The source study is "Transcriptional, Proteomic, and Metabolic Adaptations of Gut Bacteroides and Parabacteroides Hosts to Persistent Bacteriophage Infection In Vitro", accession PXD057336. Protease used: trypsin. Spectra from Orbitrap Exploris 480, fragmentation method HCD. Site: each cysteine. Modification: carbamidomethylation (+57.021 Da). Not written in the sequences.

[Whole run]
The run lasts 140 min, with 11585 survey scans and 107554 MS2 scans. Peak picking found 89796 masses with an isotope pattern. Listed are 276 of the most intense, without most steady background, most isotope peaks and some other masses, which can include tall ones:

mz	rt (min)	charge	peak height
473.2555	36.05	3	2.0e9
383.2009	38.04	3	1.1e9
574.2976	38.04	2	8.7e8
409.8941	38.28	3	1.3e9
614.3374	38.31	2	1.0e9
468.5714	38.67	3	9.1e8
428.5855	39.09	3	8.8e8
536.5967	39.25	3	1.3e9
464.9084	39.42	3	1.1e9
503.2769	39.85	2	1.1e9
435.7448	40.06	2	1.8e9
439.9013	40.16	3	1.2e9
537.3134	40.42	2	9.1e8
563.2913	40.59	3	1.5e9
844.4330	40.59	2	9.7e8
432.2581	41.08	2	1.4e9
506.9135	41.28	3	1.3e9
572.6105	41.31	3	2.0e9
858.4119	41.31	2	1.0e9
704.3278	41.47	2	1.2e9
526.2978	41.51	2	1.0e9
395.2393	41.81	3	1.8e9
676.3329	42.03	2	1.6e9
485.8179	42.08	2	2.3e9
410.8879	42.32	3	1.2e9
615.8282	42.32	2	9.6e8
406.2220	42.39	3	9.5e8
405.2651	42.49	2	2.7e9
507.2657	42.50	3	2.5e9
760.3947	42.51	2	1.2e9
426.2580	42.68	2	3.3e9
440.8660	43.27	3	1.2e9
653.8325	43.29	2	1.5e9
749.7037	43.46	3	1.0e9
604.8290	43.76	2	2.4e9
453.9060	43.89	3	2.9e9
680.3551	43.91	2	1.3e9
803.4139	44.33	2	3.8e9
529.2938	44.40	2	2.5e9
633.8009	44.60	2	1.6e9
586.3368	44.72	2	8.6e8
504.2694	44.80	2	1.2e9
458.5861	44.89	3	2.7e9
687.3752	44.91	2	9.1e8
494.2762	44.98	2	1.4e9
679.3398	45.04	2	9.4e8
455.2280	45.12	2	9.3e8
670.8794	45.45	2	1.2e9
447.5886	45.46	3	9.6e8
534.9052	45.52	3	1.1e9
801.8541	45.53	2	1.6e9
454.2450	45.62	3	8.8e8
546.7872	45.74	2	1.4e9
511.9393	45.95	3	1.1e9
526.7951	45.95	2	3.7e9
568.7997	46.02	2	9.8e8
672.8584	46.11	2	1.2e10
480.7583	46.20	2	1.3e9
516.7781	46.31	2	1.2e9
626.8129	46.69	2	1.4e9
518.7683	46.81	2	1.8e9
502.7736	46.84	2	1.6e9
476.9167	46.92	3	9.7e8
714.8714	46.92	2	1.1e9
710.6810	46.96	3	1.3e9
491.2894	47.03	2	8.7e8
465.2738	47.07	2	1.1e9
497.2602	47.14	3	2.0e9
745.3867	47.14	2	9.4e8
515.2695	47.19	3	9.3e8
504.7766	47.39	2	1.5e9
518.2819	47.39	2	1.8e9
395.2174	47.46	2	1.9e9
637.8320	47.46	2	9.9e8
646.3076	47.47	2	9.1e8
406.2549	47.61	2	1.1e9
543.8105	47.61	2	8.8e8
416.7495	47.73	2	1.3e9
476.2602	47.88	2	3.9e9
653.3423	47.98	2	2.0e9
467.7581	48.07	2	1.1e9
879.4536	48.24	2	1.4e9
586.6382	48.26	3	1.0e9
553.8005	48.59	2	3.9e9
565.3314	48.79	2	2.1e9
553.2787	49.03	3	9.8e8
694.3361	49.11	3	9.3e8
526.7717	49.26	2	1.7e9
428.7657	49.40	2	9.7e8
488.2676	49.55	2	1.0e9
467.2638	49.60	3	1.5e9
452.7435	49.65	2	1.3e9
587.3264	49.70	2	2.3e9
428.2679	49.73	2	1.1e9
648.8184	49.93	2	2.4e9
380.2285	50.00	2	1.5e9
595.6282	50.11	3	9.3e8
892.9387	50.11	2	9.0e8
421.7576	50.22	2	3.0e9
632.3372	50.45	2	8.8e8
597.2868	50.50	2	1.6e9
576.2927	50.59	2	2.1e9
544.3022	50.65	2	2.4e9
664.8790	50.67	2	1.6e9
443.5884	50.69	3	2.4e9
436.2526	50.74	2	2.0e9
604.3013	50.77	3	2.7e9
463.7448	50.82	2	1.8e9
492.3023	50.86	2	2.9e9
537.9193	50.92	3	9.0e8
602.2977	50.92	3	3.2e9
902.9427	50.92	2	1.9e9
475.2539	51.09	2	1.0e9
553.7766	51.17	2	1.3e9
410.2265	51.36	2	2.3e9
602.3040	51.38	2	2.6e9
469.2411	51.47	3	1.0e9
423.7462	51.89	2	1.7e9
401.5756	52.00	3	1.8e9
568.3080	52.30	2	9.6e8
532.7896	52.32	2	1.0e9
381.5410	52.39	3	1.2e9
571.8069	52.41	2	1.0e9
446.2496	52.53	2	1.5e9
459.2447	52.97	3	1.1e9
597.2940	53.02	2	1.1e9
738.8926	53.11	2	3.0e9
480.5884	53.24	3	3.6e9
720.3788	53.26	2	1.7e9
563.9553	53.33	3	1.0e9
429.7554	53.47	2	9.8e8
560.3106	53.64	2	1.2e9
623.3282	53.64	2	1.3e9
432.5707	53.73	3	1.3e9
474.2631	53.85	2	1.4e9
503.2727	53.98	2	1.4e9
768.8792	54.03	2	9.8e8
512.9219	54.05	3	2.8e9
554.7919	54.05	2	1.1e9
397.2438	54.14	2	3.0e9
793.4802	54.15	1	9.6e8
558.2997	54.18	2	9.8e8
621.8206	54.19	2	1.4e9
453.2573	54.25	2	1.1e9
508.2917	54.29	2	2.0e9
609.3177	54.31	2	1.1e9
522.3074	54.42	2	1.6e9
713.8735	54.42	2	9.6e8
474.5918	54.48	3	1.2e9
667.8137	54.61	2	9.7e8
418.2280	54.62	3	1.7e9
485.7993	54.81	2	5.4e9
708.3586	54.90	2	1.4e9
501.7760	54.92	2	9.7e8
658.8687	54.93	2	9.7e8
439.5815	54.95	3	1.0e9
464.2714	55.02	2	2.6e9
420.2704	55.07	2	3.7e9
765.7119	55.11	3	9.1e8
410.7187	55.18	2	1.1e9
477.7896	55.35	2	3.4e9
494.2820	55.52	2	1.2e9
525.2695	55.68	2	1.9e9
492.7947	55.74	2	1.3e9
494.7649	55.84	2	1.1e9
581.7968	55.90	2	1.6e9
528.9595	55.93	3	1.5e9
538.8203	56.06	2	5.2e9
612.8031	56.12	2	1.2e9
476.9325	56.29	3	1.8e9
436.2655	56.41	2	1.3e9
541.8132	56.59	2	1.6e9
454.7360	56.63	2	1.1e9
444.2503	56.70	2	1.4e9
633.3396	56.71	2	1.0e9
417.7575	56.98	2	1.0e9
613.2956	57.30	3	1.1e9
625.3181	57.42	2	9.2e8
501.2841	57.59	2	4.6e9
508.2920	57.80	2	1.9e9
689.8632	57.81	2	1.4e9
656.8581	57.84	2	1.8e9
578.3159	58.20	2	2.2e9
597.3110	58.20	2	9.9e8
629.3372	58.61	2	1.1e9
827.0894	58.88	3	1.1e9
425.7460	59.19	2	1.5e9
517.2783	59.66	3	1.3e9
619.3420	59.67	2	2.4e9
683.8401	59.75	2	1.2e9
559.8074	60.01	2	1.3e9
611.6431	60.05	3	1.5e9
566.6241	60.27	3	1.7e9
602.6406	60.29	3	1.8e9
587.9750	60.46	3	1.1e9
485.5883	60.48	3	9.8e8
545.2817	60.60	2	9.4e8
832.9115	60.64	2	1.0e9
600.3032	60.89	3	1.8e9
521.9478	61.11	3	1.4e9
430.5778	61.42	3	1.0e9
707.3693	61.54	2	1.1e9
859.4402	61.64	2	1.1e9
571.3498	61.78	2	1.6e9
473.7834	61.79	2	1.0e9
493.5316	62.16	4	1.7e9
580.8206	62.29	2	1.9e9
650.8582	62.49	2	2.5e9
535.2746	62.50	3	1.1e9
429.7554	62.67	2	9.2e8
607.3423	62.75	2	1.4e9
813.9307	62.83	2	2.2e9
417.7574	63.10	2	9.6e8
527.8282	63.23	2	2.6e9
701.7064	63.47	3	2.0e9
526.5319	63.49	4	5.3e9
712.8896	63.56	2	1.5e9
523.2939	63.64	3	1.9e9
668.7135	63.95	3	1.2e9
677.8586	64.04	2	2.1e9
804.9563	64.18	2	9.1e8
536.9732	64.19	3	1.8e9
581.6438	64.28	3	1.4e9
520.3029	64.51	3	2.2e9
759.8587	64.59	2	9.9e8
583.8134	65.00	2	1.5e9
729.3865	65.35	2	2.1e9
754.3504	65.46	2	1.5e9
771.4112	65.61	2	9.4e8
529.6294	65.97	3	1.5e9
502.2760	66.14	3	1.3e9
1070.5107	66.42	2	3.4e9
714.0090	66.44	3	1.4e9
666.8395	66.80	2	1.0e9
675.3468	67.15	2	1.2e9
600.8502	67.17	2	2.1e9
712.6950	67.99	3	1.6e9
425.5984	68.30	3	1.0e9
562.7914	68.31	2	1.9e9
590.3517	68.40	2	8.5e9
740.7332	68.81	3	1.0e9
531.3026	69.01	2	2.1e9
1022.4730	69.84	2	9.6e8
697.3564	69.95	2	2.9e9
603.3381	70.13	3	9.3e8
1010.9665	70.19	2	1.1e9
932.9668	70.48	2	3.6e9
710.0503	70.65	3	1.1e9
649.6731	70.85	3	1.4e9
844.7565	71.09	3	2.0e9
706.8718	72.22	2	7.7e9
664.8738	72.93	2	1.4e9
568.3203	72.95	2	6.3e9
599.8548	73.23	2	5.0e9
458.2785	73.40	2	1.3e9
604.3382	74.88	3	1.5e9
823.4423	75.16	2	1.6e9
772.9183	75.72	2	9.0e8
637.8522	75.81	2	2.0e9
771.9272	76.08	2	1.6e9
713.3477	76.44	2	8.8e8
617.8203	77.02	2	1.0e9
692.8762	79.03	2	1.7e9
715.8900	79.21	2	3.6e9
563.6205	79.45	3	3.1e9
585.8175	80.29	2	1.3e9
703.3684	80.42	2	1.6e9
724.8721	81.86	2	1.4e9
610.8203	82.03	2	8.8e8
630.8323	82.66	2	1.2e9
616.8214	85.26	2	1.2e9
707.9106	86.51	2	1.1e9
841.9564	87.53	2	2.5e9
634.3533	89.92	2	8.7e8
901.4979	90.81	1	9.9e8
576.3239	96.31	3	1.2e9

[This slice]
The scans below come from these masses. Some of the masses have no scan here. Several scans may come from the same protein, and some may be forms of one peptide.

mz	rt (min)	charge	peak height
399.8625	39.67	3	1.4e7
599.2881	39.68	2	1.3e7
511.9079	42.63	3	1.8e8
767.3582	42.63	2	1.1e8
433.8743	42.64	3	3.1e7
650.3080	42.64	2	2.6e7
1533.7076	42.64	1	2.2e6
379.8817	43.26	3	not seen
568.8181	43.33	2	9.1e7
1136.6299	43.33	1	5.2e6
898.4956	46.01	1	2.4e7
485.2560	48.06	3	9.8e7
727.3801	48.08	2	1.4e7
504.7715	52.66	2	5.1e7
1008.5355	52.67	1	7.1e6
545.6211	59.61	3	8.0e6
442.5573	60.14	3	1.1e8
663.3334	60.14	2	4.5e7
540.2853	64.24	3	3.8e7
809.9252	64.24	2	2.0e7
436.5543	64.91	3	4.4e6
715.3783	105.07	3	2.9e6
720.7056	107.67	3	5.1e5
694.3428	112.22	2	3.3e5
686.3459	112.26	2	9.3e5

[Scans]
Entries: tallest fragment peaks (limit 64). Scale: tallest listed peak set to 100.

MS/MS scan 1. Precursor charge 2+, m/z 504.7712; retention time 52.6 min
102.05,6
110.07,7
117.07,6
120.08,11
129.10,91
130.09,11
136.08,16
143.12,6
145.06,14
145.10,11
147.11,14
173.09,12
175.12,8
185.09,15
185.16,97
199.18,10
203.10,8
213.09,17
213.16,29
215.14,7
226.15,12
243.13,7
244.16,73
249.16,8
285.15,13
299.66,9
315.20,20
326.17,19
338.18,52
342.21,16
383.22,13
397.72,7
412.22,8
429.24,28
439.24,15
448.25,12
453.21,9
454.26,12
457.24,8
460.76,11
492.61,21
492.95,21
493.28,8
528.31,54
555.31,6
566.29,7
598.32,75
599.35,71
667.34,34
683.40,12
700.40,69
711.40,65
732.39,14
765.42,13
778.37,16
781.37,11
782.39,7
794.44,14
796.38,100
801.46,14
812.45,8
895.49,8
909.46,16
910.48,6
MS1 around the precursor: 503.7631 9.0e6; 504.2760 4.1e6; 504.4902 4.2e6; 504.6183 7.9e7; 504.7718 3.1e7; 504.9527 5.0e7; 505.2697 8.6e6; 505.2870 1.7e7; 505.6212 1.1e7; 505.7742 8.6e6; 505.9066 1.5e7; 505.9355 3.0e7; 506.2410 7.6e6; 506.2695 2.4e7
Interpretation: VIETIDYR, probability 99%
From: Bifunctional protein FolD (folD, A0A3E4KY90, Bacteroides intestinalis)
Fragment annotation: 175.12 is y1, 338.18 is y2, 453.21 is y3, 566.29 is y4, 667.34 is y5, 796.38 is y6, 909.46 is y7, 213.16 is b2, 778.37 is y6-H2O, 185.16 is a2, 102.05 is Imm-E, 136.08 is Imm-Y
Further peaks fit a co-eluting peptide: SGLKPDITTAVNAPK, 3+, precursor 504.62. Ions: 145.06 is b2, 147.11 is y1, 244.16 is y2, 315.20 is y3, 429.24 is y4, 528.31 is y5, 598.32 is b6, 599.35 is y6, 700.40 is y7, 711.40 is b7, 812.45 is b8

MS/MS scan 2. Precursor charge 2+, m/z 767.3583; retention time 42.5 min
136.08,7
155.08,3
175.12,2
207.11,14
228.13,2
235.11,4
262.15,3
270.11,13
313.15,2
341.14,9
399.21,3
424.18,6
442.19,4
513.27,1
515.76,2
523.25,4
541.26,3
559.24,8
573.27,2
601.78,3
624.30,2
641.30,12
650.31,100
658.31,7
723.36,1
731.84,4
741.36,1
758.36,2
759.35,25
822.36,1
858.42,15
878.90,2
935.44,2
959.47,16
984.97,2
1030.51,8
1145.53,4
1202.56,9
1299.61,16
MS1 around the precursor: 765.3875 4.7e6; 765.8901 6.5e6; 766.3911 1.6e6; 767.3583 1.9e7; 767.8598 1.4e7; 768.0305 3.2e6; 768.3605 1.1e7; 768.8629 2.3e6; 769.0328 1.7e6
Interpretation: AYPGDATVTVCHSR, probability 99%
From: Bifunctional protein FolD (folD, A0A3E4KY90, Bacteroides intestinalis)
Fragment annotation: 175.12 is y1, 262.15 is y2, 399.21 is y3, 559.24 is y4, 658.31 is y5, 759.35 is y6, 858.42 is y7, 959.47 is y8, 1030.51 is y9, 515.76 is y9++, 1145.53 is y10, 573.27 is y10++, 1202.56 is y11, 601.78 is y11++, 1299.61 is y12, 650.31 is y12++, 731.84 is y13++, 235.11 is b2, 641.30 is y12-H2O++, 207.11 is a2, 155.08 is internal-PG, 270.11 is internal-PGD, 341.14 is internal-PGDA, 442.19 is internal-PGDAT, 541.26 is internal-PGDATV, 136.08 is Imm-Y

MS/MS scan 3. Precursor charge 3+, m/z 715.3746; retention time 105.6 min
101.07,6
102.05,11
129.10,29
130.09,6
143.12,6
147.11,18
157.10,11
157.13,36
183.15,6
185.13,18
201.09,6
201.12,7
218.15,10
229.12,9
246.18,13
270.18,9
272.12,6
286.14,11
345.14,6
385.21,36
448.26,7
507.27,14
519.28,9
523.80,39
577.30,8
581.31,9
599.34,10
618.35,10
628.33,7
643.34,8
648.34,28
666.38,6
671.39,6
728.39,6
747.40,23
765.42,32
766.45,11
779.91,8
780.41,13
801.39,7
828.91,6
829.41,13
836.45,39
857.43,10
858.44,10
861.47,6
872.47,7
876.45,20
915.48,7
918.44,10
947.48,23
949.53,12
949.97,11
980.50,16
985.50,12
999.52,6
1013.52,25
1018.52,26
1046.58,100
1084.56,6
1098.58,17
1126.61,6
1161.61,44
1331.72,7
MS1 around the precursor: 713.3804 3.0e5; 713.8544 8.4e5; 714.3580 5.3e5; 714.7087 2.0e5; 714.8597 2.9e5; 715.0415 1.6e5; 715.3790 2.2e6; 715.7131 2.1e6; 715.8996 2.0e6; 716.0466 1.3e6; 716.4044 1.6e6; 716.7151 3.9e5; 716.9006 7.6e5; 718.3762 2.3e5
Interpretation: AISEQVKQEIAAEVAEMVAK, probability 90%
From: Bifunctional protein FolD (folD, A0A3E4KY90, Bacteroides intestinalis)
Fragment annotation: 147.11 is y1, 218.15 is y2, 448.26 is y4, 577.30 is y5, 648.34 is y6, 747.40 is y7, 876.45 is y8, 947.48 is y9, 1018.52 is y10, 872.47 is y16++, 980.50 is y18++, 185.13 is b2, 628.33 is b6, 1013.52 is b9, 507.27 is b9++, 1126.61 is b10, 999.52 is b19++, 129.10 is y1-H2O, 130.09 is y1-NH3, 201.12 is y2-NH3, 858.44 is y8-H2O, 157.13 is a2, 272.12 is internal-AAE, 345.14 is internal-SEQ, 101.07 is Imm-Q, 102.05 is Imm-E
Further peaks fit a co-eluting peptide: VGIDPLAFVAETAK, 2+, precursor 715.90. Ions: 157.10 is b2, 270.18 is b3, 385.21 is b4, 519.28 is y5, 618.35 is y6, 666.38 is b7, 765.42 is y7, 836.45 is y8, 949.53 is y9, 1046.58 is y10, 1161.61 is y11, 1331.72 is y13

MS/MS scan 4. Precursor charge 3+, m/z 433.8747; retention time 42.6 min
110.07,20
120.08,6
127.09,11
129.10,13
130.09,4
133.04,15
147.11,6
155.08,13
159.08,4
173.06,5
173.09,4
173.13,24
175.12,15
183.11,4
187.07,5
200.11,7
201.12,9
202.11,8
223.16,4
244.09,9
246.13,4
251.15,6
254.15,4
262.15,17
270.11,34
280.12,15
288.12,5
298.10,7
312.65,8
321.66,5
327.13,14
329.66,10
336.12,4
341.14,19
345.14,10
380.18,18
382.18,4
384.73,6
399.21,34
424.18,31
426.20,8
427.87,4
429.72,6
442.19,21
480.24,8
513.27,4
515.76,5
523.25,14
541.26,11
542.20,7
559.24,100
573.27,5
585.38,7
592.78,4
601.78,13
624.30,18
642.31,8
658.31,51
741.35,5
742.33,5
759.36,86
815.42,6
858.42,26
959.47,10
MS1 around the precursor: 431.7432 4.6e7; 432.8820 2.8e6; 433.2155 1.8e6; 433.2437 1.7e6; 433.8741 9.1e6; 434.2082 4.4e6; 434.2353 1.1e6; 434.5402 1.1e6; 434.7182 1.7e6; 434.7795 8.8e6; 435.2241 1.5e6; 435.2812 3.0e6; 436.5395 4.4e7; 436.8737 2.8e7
Against scan 2, this peptide measures about 234.10 Da lighter. The two peak together, so the shorter may have broken off the longer in the ion source. Recurring here: that scan's y4, y5, y6, y7, y8, y9++, y10++ and y11++.
Interpretation: PGDATVTVCHSR, probability 99%
From: Bifunctional protein FolD (folD, A0A3E4KY90, Bacteroides intestinalis)
Fragment annotation: 175.12 is y1, 262.15 is y2, 399.21 is y3, 200.11 is y3++, 559.24 is y4, 280.12 is y4++, 658.31 is y5, 329.66 is y5++, 759.36 is y6, 380.18 is y6++, 858.42 is y7, 429.72 is y7++, 959.47 is y8, 480.24 is y8++, 515.76 is y9++, 573.27 is y10++, 601.78 is y11++, 155.08 is b2, 270.11 is b3, 341.14 is b4, 442.19 is b5, 541.26 is b6, 642.31 is b7, 382.18 is y3-NH3, 741.35 is y6-H2O, 742.33 is y6-NH3, 592.78 is y11-H2O++, 424.18 is b5-H2O, 523.25 is b6-H2O, 624.30 is b7-H2O, 127.09 is a2, 513.27 is a6, 427.87 is precursor-H2O+++, 159.08 is internal-DA-CO, 173.06 is internal-GD, 173.09 is internal-AT, 173.13 is internal-TV-CO, 183.11 is internal-TV-H2O, 187.07 is internal-DA, 201.12 is internal-TV, 244.09 is internal-GDA, 288.12 is internal-DAT, 298.10 is internal-CH, 345.14 is internal-GDAT, 110.07 is Imm-H, 133.04 is Imm-C(cam)

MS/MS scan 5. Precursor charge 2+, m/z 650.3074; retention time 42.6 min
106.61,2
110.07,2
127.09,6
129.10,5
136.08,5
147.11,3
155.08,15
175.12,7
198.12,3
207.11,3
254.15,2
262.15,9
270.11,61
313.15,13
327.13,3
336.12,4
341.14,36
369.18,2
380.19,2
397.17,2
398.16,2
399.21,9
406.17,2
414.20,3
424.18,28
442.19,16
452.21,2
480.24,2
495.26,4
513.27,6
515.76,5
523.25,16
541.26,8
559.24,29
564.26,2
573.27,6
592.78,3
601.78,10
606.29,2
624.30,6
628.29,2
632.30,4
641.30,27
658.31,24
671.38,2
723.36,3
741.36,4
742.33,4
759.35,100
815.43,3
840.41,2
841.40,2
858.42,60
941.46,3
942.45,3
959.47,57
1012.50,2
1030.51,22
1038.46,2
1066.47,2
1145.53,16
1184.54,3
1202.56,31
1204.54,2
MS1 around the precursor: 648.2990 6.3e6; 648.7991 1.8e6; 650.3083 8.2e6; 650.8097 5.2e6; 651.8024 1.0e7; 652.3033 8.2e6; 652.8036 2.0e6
The same neutral mass as scan 4, at another charge and at about the same time. Shared peaks include scan 4's y6, y6++, y7, y8, y8++, y9++, y10++ and y11++.
Interpretation: PGDATVTVCHSR, probability 99%
From: Bifunctional protein FolD (folD, A0A3E4KY90, Bacteroides intestinalis)
Fragment annotation: 175.12 is y1, 262.15 is y2, 399.21 is y3, 559.24 is y4, 658.31 is y5, 759.35 is y6, 380.19 is y6++, 858.42 is y7, 959.47 is y8, 480.24 is y8++, 1030.51 is y9, 515.76 is y9++, 1145.53 is y10, 573.27 is y10++, 1202.56 is y11, 601.78 is y11++, 155.08 is b2, 270.11 is b3, 341.14 is b4, 442.19 is b5, 541.26 is b6, 1038.46 is b10, 742.33 is y6-NH3, 840.41 is y7-H2O, 841.40 is y7-NH3, 941.46 is y8-H2O, 942.45 is y8-NH3, 1012.50 is y9-H2O, 564.26 is y10-H2O++, 1184.54 is y11-H2O, 592.78 is y11-H2O++, 424.18 is b5-H2O, 523.25 is b6-H2O, 624.30 is b7-H2O, 723.36 is b8-H2O, 127.09 is a2, 313.15 is a4, 414.20 is a5, 513.27 is a6, 641.30 is precursor-H2O++, 110.07 is Imm-H

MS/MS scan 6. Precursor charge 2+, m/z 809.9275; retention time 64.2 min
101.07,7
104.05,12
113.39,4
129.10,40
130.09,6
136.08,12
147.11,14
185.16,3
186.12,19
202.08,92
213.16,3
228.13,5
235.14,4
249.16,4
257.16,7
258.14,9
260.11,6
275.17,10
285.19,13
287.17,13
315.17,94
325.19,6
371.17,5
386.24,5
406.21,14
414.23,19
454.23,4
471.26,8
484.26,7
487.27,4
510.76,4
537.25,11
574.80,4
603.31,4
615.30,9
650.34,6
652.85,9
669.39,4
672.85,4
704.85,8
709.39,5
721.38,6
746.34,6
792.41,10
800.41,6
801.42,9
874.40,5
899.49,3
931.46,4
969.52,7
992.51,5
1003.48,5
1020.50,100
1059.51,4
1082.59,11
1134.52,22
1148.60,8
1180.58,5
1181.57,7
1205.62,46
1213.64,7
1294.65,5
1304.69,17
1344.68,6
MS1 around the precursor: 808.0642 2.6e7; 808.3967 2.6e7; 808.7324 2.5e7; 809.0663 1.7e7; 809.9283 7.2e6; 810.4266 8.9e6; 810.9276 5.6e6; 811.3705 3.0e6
Interpretation: SNIVGKPMAALMMQK, probability 99%
From: Bifunctional protein FolD (folD, A0A3E4KY90, Bacteroides intestinalis)
Fragment annotation: 147.11 is y1, 275.17 is y2, 406.21 is y3, 537.25 is y4, 650.34 is y5, 721.38 is y6, 792.41 is y7, 1020.50 is y9, 510.76 is y9++, 1148.60 is y10, 574.80 is y10++, 1205.62 is y11, 603.31 is y11++, 1304.69 is y12, 652.85 is y12++, 709.39 is y13++, 202.08 is b2, 315.17 is b3, 414.23 is b4, 471.26 is b5, 969.52 is b10, 1213.64 is b12, 1344.68 is b13, 672.85 is b13++, 129.10 is y1-H2O, 130.09 is y1-NH3, 257.16 is y2-H2O, 258.14 is y2-NH3, 1003.48 is y9-NH3, 454.23 is b5-NH3, 287.17 is a3, 386.24 is a4, 801.42 is precursor-NH3++, 185.16 is internal-IV-CO, 186.12 is internal-GK, 213.16 is internal-IV, 228.13 is internal-NI, 260.11 is internal-MQ, 285.19 is internal-VGK, 371.17 is internal-PMAA, 484.26 is internal-PMAAL, 615.30 is internal-PMAALM, 101.07 is Imm-Q, 104.05 is Imm-M

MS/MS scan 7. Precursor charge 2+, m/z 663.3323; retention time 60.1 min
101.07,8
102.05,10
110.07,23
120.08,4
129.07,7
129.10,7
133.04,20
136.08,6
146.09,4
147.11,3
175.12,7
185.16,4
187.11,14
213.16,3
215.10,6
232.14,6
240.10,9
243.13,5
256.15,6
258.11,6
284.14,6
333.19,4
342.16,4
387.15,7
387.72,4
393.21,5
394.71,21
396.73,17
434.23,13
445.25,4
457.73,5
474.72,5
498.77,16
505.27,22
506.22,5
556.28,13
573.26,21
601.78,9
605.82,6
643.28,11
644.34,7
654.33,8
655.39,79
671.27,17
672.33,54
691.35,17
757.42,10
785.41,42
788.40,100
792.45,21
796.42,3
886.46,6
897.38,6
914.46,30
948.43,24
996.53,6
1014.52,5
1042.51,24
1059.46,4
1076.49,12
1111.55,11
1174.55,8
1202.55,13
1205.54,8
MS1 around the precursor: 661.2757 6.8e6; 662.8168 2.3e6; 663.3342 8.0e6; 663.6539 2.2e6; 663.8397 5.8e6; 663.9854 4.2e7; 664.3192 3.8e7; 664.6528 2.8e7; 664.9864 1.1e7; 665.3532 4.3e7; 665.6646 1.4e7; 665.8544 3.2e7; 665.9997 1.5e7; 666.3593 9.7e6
Interpretation: DVDGFHPINVGR, probability 99%
From: Bifunctional protein FolD (folD, A0A3E4KY90, Bacteroides intestinalis)
Fragment annotation: 175.12 is y1, 232.14 is y2, 445.25 is y4, 655.39 is y6, 792.45 is y7, 396.73 is y7++, 996.53 is y9, 498.77 is y9++, 1111.55 is y10, 556.28 is y10++, 605.82 is y11++, 215.10 is b2, 387.15 is b4, 671.27 is b6, 187.11 is a2, 643.28 is a6, 654.33 is precursor-H2O++, 342.16 is internal-GFH, 110.07 is Imm-H, 120.08 is Imm-F
Further peaks fit a co-eluting peptide: RTDAEVIEQCPWATTGR, 3+, precursor 663.99. Ions: 333.19 is y3, 434.23 is y4, 505.27 is y5, 573.26 is b5, 672.33 is b6, 691.35 is y6, 785.41 is b7, 788.40 is y7, 914.46 is b8, 948.43 is y8, 1042.51 is b9, 1076.49 is y9, 1202.55 is b10, 1205.54 is y10

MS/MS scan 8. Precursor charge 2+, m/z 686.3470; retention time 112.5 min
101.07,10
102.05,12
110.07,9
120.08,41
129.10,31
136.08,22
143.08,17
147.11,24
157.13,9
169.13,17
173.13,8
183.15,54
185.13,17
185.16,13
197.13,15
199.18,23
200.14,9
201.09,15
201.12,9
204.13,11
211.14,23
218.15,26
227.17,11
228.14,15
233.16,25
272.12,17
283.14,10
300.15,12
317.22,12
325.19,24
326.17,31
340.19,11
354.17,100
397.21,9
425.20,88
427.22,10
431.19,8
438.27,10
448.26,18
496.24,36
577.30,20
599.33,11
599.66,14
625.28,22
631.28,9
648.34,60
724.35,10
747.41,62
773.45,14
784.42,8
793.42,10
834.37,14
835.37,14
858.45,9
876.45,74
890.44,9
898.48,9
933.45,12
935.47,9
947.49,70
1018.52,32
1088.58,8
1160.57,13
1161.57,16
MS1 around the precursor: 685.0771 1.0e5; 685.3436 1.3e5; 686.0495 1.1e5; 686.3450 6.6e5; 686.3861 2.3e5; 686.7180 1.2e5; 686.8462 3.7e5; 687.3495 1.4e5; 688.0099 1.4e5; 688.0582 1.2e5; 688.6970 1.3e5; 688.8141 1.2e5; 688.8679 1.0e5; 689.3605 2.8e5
Compared with scan 3, the neutral mass is about 772.42 Da lighter. The peaks in common include scan 3's y2, y4, y5, y6, y7, y8, y9 and y10.
Interpretation: [-17.0265]-QEIAAEVAEMVAK, probability 99%
From: Bifunctional protein FolD (folD, A0A3E4KY90, Bacteroides intestinalis)
Fragment annotation: 147.11 is y1, 218.15 is y2, 317.22 is y3, 448.26 is y4, 577.30 is y5, 648.34 is y6, 747.41 is y7, 876.45 is y8, 947.49 is y9, 1018.52 is y10, 354.17 is b3, 425.20 is b4, 496.24 is b5, 625.28 is b6, 724.35 is b7, 129.10 is y1-H2O, 200.14 is y2-H2O, 201.12 is y2-NH3, 326.17 is a3, 397.21 is a4, 143.08 is internal-AA, 157.13 is internal-IA-CO, 185.13 is internal-IA, 201.09 is internal-AE, 272.12 is internal-AAE, 300.15 is internal-AEV, 431.19 is internal-VAEM, 101.07 is Imm-Q, 102.05 is Imm-E

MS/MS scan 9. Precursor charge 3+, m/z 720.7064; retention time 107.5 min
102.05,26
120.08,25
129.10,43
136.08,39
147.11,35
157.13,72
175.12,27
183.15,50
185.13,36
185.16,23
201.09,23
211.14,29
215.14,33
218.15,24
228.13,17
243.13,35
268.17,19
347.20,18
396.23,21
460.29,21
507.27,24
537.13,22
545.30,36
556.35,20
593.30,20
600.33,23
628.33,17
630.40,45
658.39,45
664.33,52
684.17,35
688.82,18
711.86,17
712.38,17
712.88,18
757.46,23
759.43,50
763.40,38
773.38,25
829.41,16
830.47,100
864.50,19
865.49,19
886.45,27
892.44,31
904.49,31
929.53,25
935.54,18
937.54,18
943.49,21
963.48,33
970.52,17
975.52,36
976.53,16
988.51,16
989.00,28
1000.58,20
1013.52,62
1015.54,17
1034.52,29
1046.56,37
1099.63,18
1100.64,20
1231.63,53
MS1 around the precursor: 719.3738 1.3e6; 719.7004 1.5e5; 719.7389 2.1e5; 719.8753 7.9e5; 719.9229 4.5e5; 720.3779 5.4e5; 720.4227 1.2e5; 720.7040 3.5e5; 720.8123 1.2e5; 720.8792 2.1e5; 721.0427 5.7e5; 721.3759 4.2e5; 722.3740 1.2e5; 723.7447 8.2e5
Compared with scan 3, the neutral mass is about 16.00 Da heavier. Recurring here: scan 3's b2, b6, b9, b9++, y1 and y2. Moved by the same mass: that scan's y5 to 593.30, y6 to 664.33, y7 to 763.40, y8 to 892.44, y9 to 963.48.
Interpretation: AISEQVKQEIAAEVAEM[+15.9949]VAK, probability 90%
From: Bifunctional protein FolD (folD, A0A3E4KY90, Bacteroides intestinalis)
Fragment annotation: 147.11 is y1, 218.15 is y2, 593.30 is y5, 664.33 is y6, 763.40 is y7, 892.44 is y8, 963.48 is y9, 1034.52 is y10, 988.51 is y18++, 185.13 is b2, 628.33 is b6, 1013.52 is b9, 507.27 is b9++, 129.10 is y1-H2O, 970.52 is y10-CH4SO, 157.13 is a2, 600.33 is a6, 102.05 is Imm-E

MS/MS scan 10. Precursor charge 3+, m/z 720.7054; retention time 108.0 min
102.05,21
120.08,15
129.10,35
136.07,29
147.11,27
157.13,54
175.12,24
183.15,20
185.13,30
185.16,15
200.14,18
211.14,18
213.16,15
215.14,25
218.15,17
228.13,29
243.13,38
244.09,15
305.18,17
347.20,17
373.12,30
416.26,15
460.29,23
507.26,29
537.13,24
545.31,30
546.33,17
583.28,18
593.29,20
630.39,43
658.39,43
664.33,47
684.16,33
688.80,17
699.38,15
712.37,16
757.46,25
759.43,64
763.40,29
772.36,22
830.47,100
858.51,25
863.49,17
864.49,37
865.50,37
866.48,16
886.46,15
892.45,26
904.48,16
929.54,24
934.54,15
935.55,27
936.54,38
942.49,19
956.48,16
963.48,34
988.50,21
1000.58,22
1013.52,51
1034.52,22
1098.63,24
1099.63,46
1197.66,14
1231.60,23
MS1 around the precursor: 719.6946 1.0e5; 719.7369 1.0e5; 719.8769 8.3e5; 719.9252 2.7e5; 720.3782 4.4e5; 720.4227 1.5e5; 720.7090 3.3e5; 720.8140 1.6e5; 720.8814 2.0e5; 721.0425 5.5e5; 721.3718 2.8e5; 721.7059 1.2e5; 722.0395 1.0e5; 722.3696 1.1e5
The same precursor as scan 9 and at about the same time. The peaks in common include that scan's y2, y5, y6, y7, y8, y9, y10 and y18++.
Interpretation: AISEQVKQEIAAEVAEM[+15.9949]VAK, probability 90%
From: Bifunctional protein FolD (folD, A0A3E4KY90, Bacteroides intestinalis)
Fragment annotation: 147.11 is y1, 218.15 is y2, 593.29 is y5, 664.33 is y6, 763.40 is y7, 892.45 is y8, 963.48 is y9, 1034.52 is y10, 988.50 is y18++, 185.13 is b2, 1013.52 is b9, 507.26 is b9++, 1197.66 is b11, 129.10 is y1-H2O, 200.14 is y2-H2O, 866.48 is b8-H2O, 157.13 is a2, 102.05 is Imm-E

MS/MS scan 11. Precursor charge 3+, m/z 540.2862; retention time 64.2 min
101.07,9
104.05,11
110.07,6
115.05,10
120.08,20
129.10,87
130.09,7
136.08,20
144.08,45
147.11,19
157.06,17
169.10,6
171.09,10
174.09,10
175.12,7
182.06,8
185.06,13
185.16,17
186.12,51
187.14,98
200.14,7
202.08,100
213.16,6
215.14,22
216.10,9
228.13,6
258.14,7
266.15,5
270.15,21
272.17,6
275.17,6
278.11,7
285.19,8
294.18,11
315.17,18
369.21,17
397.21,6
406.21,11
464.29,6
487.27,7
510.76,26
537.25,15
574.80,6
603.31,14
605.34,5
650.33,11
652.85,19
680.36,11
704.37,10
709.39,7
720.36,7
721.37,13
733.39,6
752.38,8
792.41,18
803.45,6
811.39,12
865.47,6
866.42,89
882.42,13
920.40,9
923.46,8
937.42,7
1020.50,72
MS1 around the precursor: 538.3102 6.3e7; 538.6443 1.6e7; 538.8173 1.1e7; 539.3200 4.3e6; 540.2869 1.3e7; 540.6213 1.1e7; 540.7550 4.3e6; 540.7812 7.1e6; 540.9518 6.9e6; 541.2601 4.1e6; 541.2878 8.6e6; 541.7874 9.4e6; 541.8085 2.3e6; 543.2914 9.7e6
Same neutral mass as scan 6, in a different charge state and at about the same time. Shared peaks include scan 6's y6, y7, y9, y9++, y10++, y11++, y12++ and y13++.
Interpretation: SNIVGKPMAALMMQK, probability 99%
From: Bifunctional protein FolD (folD, A0A3E4KY90, Bacteroides intestinalis)
Fragment annotation: 147.11 is y1, 275.17 is y2, 406.21 is y3, 537.25 is y4, 650.33 is y5, 721.37 is y6, 792.41 is y7, 923.46 is y8, 1020.50 is y9, 510.76 is y9++, 574.80 is y10++, 603.31 is y11++, 652.85 is y12++, 709.39 is y13++, 202.08 is b2, 315.17 is b3, 129.10 is y1-H2O, 130.09 is y1-NH3, 258.14 is y2-NH3, 185.06 is b2-NH3, 397.21 is b4-NH3, 174.09 is a2, 285.19 is internal-VGK, 101.07 is Imm-Q, 104.05 is Imm-M

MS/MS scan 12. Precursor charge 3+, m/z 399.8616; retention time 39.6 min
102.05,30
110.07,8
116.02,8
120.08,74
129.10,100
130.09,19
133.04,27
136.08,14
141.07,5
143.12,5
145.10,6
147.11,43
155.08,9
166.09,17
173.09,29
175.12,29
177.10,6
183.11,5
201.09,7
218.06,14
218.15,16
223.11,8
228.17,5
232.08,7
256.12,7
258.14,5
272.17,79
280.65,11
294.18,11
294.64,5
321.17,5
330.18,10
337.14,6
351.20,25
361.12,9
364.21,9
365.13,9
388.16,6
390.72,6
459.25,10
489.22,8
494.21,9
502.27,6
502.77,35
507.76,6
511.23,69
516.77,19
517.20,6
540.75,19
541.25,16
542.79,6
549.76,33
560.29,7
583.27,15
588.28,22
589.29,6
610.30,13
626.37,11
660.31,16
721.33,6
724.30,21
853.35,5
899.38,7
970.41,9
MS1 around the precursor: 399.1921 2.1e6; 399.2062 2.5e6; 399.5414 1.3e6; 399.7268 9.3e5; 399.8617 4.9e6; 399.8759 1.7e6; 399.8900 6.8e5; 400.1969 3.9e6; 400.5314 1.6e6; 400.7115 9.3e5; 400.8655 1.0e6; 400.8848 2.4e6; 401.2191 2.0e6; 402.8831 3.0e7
Interpretation: VKACEVCGFK, probability 99%
From: Bifunctional protein FolD (folD, A0A3E4KY90, Bacteroides intestinalis)
Fragment annotation: 147.11 is y1, 294.18 is y2, 351.20 is y3, 511.23 is y4, 256.12 is y4++, 610.30 is y5, 899.38 is y7, 970.41 is y8, 549.76 is y9++, 228.17 is b2, 588.28 is b5, 294.64 is b5++, 129.10 is y1-H2O, 130.09 is y1-NH3, 494.21 is y4-NH3, 721.33 is y6-H2O, 540.75 is y9-H2O++, 541.25 is y9-NH3++, 560.29 is a5, 361.12 is internal-ACE, 365.13 is internal-CGF, 489.22 is internal-KACE, 102.05 is Imm-E, 120.08 is Imm-F, 133.04 is Imm-C(cam)

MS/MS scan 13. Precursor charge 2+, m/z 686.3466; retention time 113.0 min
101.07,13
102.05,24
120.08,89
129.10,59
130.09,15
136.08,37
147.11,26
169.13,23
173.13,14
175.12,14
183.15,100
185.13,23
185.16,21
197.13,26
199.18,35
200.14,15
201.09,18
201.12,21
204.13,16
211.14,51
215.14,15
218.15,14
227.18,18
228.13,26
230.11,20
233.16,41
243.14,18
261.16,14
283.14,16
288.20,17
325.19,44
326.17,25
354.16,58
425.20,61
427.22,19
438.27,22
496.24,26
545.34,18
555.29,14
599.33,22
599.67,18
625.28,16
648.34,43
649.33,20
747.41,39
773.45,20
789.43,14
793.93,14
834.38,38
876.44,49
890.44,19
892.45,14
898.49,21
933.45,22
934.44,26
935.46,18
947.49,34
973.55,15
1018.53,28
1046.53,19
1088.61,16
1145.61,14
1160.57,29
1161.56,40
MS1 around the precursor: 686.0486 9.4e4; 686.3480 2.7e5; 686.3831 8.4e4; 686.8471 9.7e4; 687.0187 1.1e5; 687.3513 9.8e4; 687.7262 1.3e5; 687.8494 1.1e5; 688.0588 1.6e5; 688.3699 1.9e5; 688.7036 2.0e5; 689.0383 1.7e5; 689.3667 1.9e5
Same precursor as scan 8 and at about the same time. Recurring here: that scan's b6, y1, y2, y6, y7, y8, y9 and y10.
Interpretation: [-17.0265]-QEIAAEVAEMVAK, probability 99%
From: Bifunctional protein FolD (folD, A0A3E4KY90, Bacteroides intestinalis)
Fragment annotation: 147.11 is y1, 218.15 is y2, 648.34 is y6, 747.41 is y7, 876.44 is y8, 947.49 is y9, 1018.53 is y10, 354.16 is b3, 425.20 is b4, 496.24 is b5, 625.28 is b6, 129.10 is y1-H2O, 130.09 is y1-NH3, 200.14 is y2-H2O, 201.12 is y2-NH3, 326.17 is a3, 101.07 is Imm-Q, 102.05 is Imm-E

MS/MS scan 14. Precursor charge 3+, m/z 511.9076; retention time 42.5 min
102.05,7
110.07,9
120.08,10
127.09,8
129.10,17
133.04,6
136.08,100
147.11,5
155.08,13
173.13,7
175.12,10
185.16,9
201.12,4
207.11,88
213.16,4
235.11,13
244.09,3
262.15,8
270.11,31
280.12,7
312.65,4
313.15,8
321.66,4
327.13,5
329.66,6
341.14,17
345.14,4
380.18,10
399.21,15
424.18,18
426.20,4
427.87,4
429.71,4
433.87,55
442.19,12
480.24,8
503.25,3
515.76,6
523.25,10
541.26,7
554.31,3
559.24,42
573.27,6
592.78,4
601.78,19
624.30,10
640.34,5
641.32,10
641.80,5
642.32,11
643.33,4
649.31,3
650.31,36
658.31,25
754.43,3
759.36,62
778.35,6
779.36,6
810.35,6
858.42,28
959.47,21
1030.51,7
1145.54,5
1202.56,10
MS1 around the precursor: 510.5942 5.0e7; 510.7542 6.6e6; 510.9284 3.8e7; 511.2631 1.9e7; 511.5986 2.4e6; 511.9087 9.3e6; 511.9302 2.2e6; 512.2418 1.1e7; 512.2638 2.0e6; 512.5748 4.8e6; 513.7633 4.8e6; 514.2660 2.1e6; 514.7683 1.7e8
Same neutral mass as scan 2, at another charge and at about the same time. Recurring here: that scan's y8, y9, y9++, y10, y10++, y11, y11++ and y12++.
Interpretation: AYPGDATVTVCHSR, probability 99%
From: Bifunctional protein FolD (folD, A0A3E4KY90, Bacteroides intestinalis)
Fragment annotation: 175.12 is y1, 262.15 is y2, 399.21 is y3, 559.24 is y4, 280.12 is y4++, 658.31 is y5, 329.66 is y5++, 759.36 is y6, 380.18 is y6++, 858.42 is y7, 429.71 is y7++, 959.47 is y8, 480.24 is y8++, 1030.51 is y9, 515.76 is y9++, 1145.54 is y10, 573.27 is y10++, 1202.56 is y11, 601.78 is y11++, 650.31 is y12++, 433.87 is y12+++, 235.11 is b2, 592.78 is y11-H2O++, 207.11 is a2, 127.09 is internal-PG-CO, 155.08 is internal-PG, 173.13 is internal-TV-CO, 201.12 is internal-TV, 244.09 is internal-GDA, 270.11 is internal-PGD, 341.14 is internal-PGDA, 345.14 is internal-GDAT, 442.19 is internal-PGDAT, 541.26 is internal-PGDATV, 110.07 is Imm-H, 133.04 is Imm-C(cam), 136.08 is Imm-Y

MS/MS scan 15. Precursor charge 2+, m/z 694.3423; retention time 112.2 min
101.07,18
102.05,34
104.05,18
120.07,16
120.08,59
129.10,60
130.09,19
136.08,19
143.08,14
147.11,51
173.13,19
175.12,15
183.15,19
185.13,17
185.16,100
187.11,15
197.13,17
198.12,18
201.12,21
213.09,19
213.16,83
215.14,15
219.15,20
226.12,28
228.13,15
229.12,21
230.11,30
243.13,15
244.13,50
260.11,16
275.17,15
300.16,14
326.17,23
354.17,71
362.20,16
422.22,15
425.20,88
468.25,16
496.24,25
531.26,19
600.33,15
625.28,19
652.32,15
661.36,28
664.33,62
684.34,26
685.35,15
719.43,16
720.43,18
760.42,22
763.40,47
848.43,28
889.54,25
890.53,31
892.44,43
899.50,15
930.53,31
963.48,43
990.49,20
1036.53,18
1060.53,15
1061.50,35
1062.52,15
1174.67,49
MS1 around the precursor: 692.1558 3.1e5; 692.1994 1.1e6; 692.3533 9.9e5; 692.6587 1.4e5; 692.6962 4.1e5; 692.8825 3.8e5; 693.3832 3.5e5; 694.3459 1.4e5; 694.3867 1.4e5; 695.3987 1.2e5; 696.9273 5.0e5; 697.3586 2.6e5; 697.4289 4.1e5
Against scan 8, the neutral mass is about 15.99 Da heavier. The peaks in common include scan 8's b3, b4, b5, b6 and y1. Shifted by that mass: that scan's y6 to 664.33, y7 to 763.40, y8 to 892.44, y9 to 963.48.
Interpretation: [-17.0265]-QEIAAEVAEM[+15.9949]VAK, probability 99%
From: Bifunctional protein FolD (folD, A0A3E4KY90, Bacteroides intestinalis)
Fragment annotation: 147.11 is y1, 664.33 is y6, 763.40 is y7, 892.44 is y8, 963.48 is y9, 354.17 is b3, 425.20 is b4, 496.24 is b5, 625.28 is b6, 129.10 is y1-H2O, 130.09 is y1-NH3, 201.12 is y2-NH3, 600.33 is y6-CH4SO, 213.09 is a2, 326.17 is a3, 300.16 is internal-AEV, 101.07 is Imm-Q, 102.05 is Imm-E, 104.05 is Imm-M

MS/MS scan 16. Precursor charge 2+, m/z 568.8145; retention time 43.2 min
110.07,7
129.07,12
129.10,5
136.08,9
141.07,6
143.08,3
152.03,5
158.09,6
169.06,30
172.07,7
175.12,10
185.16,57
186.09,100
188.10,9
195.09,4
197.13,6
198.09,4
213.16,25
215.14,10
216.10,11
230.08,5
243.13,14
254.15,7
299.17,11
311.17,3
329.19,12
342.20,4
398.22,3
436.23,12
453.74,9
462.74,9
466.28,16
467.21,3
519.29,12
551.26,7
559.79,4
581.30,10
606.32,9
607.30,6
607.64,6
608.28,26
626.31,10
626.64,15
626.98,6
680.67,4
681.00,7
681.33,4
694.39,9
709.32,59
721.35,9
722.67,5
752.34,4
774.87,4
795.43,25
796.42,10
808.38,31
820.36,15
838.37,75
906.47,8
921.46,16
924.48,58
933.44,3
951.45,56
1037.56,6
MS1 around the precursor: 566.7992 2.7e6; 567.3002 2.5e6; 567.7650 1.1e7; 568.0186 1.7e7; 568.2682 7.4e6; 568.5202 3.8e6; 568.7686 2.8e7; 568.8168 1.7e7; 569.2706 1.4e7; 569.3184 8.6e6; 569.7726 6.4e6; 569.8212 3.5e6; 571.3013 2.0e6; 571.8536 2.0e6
Relative to scan 1, the neutral mass is about 128.09 Da heavier. The peaks in common include scan 1's b2. Moved by the same mass: that scan's y2 to 466.28 (y3 here), y3 to 581.30 (y4 here), y4 to 694.39 (y5 here), y5 to 795.43 (y6 here), y6 to 924.48 (y7 here).
Interpretation: VIETIDYRK, probability 90%
From: Bifunctional protein FolD (folD, A0A3E4KY90, Bacteroides intestinalis)
Fragment annotation: 466.28 is y3, 581.30 is y4, 694.39 is y5, 795.43 is y6, 398.22 is y6++, 924.48 is y7, 462.74 is y7++, 1037.56 is y8, 519.29 is y8++, 213.16 is b2, 342.20 is b3, 129.10 is y1-H2O, 906.47 is y7-H2O, 453.74 is y7-H2O++, 185.16 is a2, 136.08 is Imm-Y

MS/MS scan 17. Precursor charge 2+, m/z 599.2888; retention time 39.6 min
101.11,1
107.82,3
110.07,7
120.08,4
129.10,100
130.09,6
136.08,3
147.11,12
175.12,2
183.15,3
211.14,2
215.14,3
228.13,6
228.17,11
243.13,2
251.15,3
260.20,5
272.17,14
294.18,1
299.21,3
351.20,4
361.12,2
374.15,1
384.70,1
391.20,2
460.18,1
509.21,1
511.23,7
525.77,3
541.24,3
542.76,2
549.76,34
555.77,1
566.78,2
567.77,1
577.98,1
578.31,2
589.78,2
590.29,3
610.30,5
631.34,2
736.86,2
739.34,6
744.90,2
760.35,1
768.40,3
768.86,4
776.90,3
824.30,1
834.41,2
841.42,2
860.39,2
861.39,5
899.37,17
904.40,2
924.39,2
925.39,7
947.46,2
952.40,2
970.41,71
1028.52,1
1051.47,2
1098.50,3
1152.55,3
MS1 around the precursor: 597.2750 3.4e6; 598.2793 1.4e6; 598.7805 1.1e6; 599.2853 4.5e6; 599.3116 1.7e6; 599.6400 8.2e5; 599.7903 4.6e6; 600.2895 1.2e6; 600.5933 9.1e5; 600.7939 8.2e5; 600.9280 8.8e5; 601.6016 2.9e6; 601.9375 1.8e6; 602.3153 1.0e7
Same neutral mass as scan 12, in a different charge state and at about the same time. The peaks in common include that scan's y1, y2, y3, y4, y5, y7, y8 and y9++.
Interpretation: VKACEVCGFK, probability 99%
From: Bifunctional protein FolD (folD, A0A3E4KY90, Bacteroides intestinalis)
Fragment annotation: 147.11 is y1, 294.18 is y2, 351.20 is y3, 511.23 is y4, 610.30 is y5, 739.34 is y6, 899.37 is y7, 970.41 is y8, 1098.50 is y9, 549.76 is y9++, 228.17 is b2, 299.21 is b3, 904.40 is b8, 1051.47 is b9, 129.10 is y1-H2O, 130.09 is y1-NH3, 952.40 is y8-H2O, 541.24 is y9-NH3++, 211.14 is b2-NH3, 590.29 is precursor-H2O++, 361.12 is internal-ACE, 460.18 is internal-ACEV, 101.11 is Imm-K, 120.08 is Imm-F

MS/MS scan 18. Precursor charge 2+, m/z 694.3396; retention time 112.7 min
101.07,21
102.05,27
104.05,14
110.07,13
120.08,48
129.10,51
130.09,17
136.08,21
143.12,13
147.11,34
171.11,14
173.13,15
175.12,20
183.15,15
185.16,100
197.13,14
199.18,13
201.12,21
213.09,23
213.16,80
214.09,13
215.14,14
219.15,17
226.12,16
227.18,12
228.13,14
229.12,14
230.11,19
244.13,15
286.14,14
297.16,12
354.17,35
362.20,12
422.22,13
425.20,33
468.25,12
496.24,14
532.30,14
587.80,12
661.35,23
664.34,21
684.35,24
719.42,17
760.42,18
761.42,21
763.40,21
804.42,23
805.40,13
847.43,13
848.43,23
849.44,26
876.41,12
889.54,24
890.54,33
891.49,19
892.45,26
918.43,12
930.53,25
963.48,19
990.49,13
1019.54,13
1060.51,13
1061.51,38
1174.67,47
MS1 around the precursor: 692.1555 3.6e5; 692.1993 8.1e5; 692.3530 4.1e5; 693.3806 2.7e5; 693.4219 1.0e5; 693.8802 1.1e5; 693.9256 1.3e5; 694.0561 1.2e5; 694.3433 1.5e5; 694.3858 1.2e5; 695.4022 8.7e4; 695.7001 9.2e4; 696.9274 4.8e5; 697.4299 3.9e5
The same precursor as scan 15 and at about the same time. Shared peaks include scan 15's b3, b4, b5, y1, y6, y7, y8 and y9.
Interpretation: [-17.0265]-QEIAAEVAEM[+15.9949]VAK, probability 99%
From: Bifunctional protein FolD (folD, A0A3E4KY90, Bacteroides intestinalis)
Fragment annotation: 147.11 is y1, 664.34 is y6, 763.40 is y7, 892.45 is y8, 963.48 is y9, 354.17 is b3, 425.20 is b4, 496.24 is b5, 129.10 is y1-H2O, 130.09 is y1-NH3, 201.12 is y2-NH3, 213.09 is a2, 101.07 is Imm-Q, 102.05 is Imm-E, 104.05 is Imm-M

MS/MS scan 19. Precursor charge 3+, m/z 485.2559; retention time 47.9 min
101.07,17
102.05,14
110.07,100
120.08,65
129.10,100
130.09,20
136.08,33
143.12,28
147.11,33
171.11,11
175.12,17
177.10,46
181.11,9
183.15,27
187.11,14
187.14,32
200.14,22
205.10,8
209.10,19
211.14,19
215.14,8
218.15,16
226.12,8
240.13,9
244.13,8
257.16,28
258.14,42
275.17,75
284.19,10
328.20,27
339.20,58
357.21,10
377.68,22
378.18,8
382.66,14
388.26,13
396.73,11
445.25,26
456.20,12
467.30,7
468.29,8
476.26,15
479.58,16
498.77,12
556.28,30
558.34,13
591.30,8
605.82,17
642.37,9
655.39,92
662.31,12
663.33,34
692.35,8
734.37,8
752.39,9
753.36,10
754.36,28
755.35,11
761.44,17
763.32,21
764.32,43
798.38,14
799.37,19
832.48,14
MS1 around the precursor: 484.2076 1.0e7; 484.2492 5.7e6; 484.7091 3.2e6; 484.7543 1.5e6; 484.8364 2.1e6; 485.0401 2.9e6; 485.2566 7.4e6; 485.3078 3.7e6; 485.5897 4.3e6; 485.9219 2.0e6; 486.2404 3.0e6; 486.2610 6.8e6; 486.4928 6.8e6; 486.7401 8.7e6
Compared with scan 7, this peptide measures about 128.10 Da heavier. The peaks in common include scan 7's y1, y4, y6, y7++, y9++, y10++ and y11++. Shifted by that mass: that scan's b6 to 799.37 (b7 here).
Interpretation: KDVDGFHPINVGR, probability 99%
From: Bifunctional protein FolD (folD, A0A3E4KY90, Bacteroides intestinalis)
Fragment annotation: 175.12 is y1, 445.25 is y4, 558.34 is y5, 655.39 is y6, 328.20 is y6++, 396.73 is y7++, 498.77 is y9++, 556.28 is y10++, 605.82 is y11++, 663.33 is y12++, 244.13 is b2, 662.31 is b6, 799.37 is b7, 226.12 is b2-H2O, 479.58 is precursor-NH3+++, 110.07 is Imm-H, 120.08 is Imm-F

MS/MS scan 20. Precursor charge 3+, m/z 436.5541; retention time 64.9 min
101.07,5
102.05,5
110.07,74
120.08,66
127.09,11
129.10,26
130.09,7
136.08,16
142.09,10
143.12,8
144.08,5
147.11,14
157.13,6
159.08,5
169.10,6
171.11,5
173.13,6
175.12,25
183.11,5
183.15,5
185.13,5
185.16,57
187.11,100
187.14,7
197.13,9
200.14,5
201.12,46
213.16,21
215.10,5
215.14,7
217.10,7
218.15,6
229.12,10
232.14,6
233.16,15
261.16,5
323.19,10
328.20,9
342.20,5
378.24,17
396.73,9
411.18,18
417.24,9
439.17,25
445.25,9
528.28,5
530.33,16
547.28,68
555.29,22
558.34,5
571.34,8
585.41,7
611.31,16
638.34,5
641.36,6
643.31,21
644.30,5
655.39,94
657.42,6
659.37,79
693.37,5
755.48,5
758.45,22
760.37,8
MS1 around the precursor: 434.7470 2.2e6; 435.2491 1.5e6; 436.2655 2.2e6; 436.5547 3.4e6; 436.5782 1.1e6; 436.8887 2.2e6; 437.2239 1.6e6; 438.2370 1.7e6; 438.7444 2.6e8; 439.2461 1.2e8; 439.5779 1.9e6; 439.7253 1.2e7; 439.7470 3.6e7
Compared with scan 7, the neutral mass is about 18.01 Da lighter. The peaks in common include scan 7's b2, y1, y2, y4, y6 and y7++. Shifted by that mass, divided by the ion's charge: scan 7's y10++ to 547.28.
Interpretation: DVD[-18.0106]GFHPINVGR, probability 85%
From: Bifunctional protein FolD (folD, A0A3E4KY90, Bacteroides intestinalis)
Fragment annotation: 175.12 is y1, 232.14 is y2, 445.25 is y4, 558.34 is y5, 655.39 is y6, 328.20 is y6++, 396.73 is y7++, 547.28 is y10++, 215.10 is b2, 187.11 is a2, 439.17 is internal-D[-18.0106]GFH, 110.07 is Imm-H, 120.08 is Imm-F

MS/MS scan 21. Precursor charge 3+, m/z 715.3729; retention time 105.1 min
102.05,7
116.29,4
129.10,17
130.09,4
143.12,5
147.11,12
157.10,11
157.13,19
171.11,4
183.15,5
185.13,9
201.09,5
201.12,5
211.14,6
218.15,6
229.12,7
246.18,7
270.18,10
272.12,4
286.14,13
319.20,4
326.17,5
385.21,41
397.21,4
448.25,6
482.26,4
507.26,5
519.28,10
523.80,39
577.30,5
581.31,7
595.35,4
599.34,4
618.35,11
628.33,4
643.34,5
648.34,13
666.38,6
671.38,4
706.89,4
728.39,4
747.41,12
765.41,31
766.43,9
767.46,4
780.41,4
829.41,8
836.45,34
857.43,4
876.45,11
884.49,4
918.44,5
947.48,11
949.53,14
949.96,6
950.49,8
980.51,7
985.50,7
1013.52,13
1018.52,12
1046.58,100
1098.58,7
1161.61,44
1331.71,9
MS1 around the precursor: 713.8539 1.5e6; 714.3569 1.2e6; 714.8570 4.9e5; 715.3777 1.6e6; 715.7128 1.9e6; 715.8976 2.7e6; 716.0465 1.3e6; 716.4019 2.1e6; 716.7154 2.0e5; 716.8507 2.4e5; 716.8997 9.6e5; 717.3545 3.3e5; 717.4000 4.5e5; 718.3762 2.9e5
The same precursor as scan 3 and at about the same time. The peaks in common include scan 3's y2, y5, y6, y7, y8, y9, y10 and y18++.
Interpretation: AISEQVKQEIAAEVAEMVAK, probability 90%
From: Bifunctional protein FolD (folD, A0A3E4KY90, Bacteroides intestinalis)
Fragment annotation: 147.11 is y1, 218.15 is y2, 577.30 is y5, 648.34 is y6, 747.41 is y7, 876.45 is y8, 947.48 is y9, 1018.52 is y10, 980.51 is y18++, 185.13 is b2, 628.33 is b6, 884.49 is b8, 1013.52 is b9, 507.26 is b9++, 129.10 is y1-H2O, 130.09 is y1-NH3, 201.12 is y2-NH3, 157.13 is a2, 272.12 is internal-AAE, 102.05 is Imm-E
Further peaks fit a co-eluting peptide: VGIDPLAFVAETAK, 2+, precursor 715.90. Ions: 157.10 is b2, 270.18 is b3, 319.20 is y3, 385.21 is b4, 482.26 is b5, 519.28 is y5, 595.35 is b6, 618.35 is y6, 666.38 is b7, 765.41 is y7, 836.45 is y8, 949.53 is y9, 1046.58 is y10, 1161.61 is y11, 1331.71 is y13

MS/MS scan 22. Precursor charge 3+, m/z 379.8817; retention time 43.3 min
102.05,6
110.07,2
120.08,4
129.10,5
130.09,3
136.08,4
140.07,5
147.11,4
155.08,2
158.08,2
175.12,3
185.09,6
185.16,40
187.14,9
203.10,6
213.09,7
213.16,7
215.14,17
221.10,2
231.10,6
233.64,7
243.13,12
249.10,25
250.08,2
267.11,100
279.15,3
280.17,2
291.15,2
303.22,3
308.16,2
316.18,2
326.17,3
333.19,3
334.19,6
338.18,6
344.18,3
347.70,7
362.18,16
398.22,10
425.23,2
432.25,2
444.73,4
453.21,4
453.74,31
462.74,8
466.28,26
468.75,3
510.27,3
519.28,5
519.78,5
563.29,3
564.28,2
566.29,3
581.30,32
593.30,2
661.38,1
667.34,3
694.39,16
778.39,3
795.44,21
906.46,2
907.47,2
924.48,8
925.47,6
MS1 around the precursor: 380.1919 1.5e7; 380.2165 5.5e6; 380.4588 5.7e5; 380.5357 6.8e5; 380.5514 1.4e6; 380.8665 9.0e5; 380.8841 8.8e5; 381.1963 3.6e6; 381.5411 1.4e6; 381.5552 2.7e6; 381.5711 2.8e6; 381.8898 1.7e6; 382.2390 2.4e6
Interpretation: VIETIDYRK selected as M+1, probability 99%
From: Bifunctional protein FolD (folD, A0A3E4KY90, Bacteroides intestinalis)
Fragment annotation: 147.11 is y1, 303.22 is y2, 466.28 is y3, 233.64 is y3++, 581.30 is y4, 291.15 is y4++, 694.39 is y5, 347.70 is y5++, 795.44 is y6, 398.22 is y6++, 924.48 is y7, 462.74 is y7++, 519.28 is y8++, 213.16 is b2, 129.10 is y1-H2O, 130.09 is y1-NH3, 563.29 is y4-H2O, 564.28 is y4-NH3, 906.46 is y7-H2O, 453.74 is y7-H2O++, 510.27 is y8-H2O++, 185.16 is a2, 187.14 is internal-TI-CO, 203.10 is internal-ET-CO, 213.09 is internal-ET-H2O, 215.14 is internal-TI, 231.10 is internal-ET, 243.13 is internal-IE, 102.05 is Imm-E, 136.08 is Imm-Y, 519.78 is y8++ isotope, 907.47 is y7-H2O isotope

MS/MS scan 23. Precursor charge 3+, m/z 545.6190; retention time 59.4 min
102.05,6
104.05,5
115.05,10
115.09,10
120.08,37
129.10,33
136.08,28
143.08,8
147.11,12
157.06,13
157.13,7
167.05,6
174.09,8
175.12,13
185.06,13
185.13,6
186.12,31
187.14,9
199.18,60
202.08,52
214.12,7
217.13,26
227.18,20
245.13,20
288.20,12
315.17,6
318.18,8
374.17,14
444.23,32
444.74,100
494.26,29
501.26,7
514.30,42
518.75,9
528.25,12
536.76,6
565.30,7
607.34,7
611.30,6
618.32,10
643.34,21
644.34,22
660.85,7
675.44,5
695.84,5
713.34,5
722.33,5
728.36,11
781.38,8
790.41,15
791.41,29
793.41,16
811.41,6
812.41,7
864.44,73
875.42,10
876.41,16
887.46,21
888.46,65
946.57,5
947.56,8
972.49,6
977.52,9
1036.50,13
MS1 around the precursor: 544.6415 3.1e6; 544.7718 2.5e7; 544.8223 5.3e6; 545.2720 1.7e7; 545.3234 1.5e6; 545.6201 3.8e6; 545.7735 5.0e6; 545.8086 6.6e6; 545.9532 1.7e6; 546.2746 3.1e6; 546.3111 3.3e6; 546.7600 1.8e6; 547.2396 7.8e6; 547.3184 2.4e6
Interpretation: SNIVGKPMASLMMQK, probability 25% / SNIVGKPMAALMM[+15.9949]QK, probability 20% / SNIVGKPMAALM[+15.9949]MQK, probability 15% / SNIVGKPM[+15.9949]AALMMQK, probability 5%
Fragment annotation under the best match: 147.11 is y1, 1036.50 is y9, 518.75 is y9++, 611.30 is y11++, 660.85 is y12++, 202.08 is b2, 315.17 is b3, 129.10 is y1-H2O, 185.06 is b2-NH3, 174.09 is a2, 104.05 is Imm-M
Further peaks fit a co-eluting peptide: SNPFEPEIR, 2+, precursor 544.77. Ions: 175.12 is y1, 288.20 is y2, 514.30 is y4, 643.34 is y5, 790.41 is y6, 887.46 is y7

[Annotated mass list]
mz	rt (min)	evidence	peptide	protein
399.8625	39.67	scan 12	VKACEVCGFK	folD
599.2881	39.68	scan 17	VKACEVCGFK	folD
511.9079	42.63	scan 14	AYPGDATVTVCHSR	folD
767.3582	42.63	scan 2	AYPGDATVTVCHSR	folD
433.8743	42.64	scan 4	PGDATVTVCHSR	folD
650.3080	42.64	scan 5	PGDATVTVCHSR	folD
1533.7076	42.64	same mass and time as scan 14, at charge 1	AYPGDATVTVCHSR	folD
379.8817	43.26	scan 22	VIETIDYRK selected as M+1	folD
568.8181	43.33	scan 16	VIETIDYRK	folD
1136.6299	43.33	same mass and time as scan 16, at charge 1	VIETIDYRK	folD
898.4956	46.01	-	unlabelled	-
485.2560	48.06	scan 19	KDVDGFHPINVGR	folD
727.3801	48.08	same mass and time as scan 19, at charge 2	KDVDGFHPINVGR	folD
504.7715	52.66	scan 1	VIETIDYR	folD
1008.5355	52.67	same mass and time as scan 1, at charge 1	VIETIDYR	folD
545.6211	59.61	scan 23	SNIVGKPMASLMMQK (only a guess)	-
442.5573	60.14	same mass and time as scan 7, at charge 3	DVDGFHPINVGR	folD
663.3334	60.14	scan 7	DVDGFHPINVGR	folD
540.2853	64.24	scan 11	SNIVGKPMAALMMQK	folD
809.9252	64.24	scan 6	SNIVGKPMAALMMQK	folD
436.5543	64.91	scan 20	DVD[-18.0106]GFHPINVGR	folD
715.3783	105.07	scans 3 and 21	AISEQVKQEIAAEVAEMVAK	folD
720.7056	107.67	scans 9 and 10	AISEQVKQEIAAEVAEM[+15.9949]VAK	folD
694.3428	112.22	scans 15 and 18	[-17.0265]-QEIAAEVAEM[+15.9949]VAK	folD
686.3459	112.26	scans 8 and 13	[-17.0265]-QEIAAEVAEMVAK	folD

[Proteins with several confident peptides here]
- Scans 1, 2, 3, 4, 5, 6, 7, 8, 9, 10, 11, 12, 13, 14, 15, 16, 17, 18, 19, 20, 21 and 22: 10 peptides of Bifunctional protein FolD (folD, A0A3E4KY90, Bacteroides intestinalis). These scans cover residues 8-27, 53-62, 108-128 and 166-194 of its 293 residues.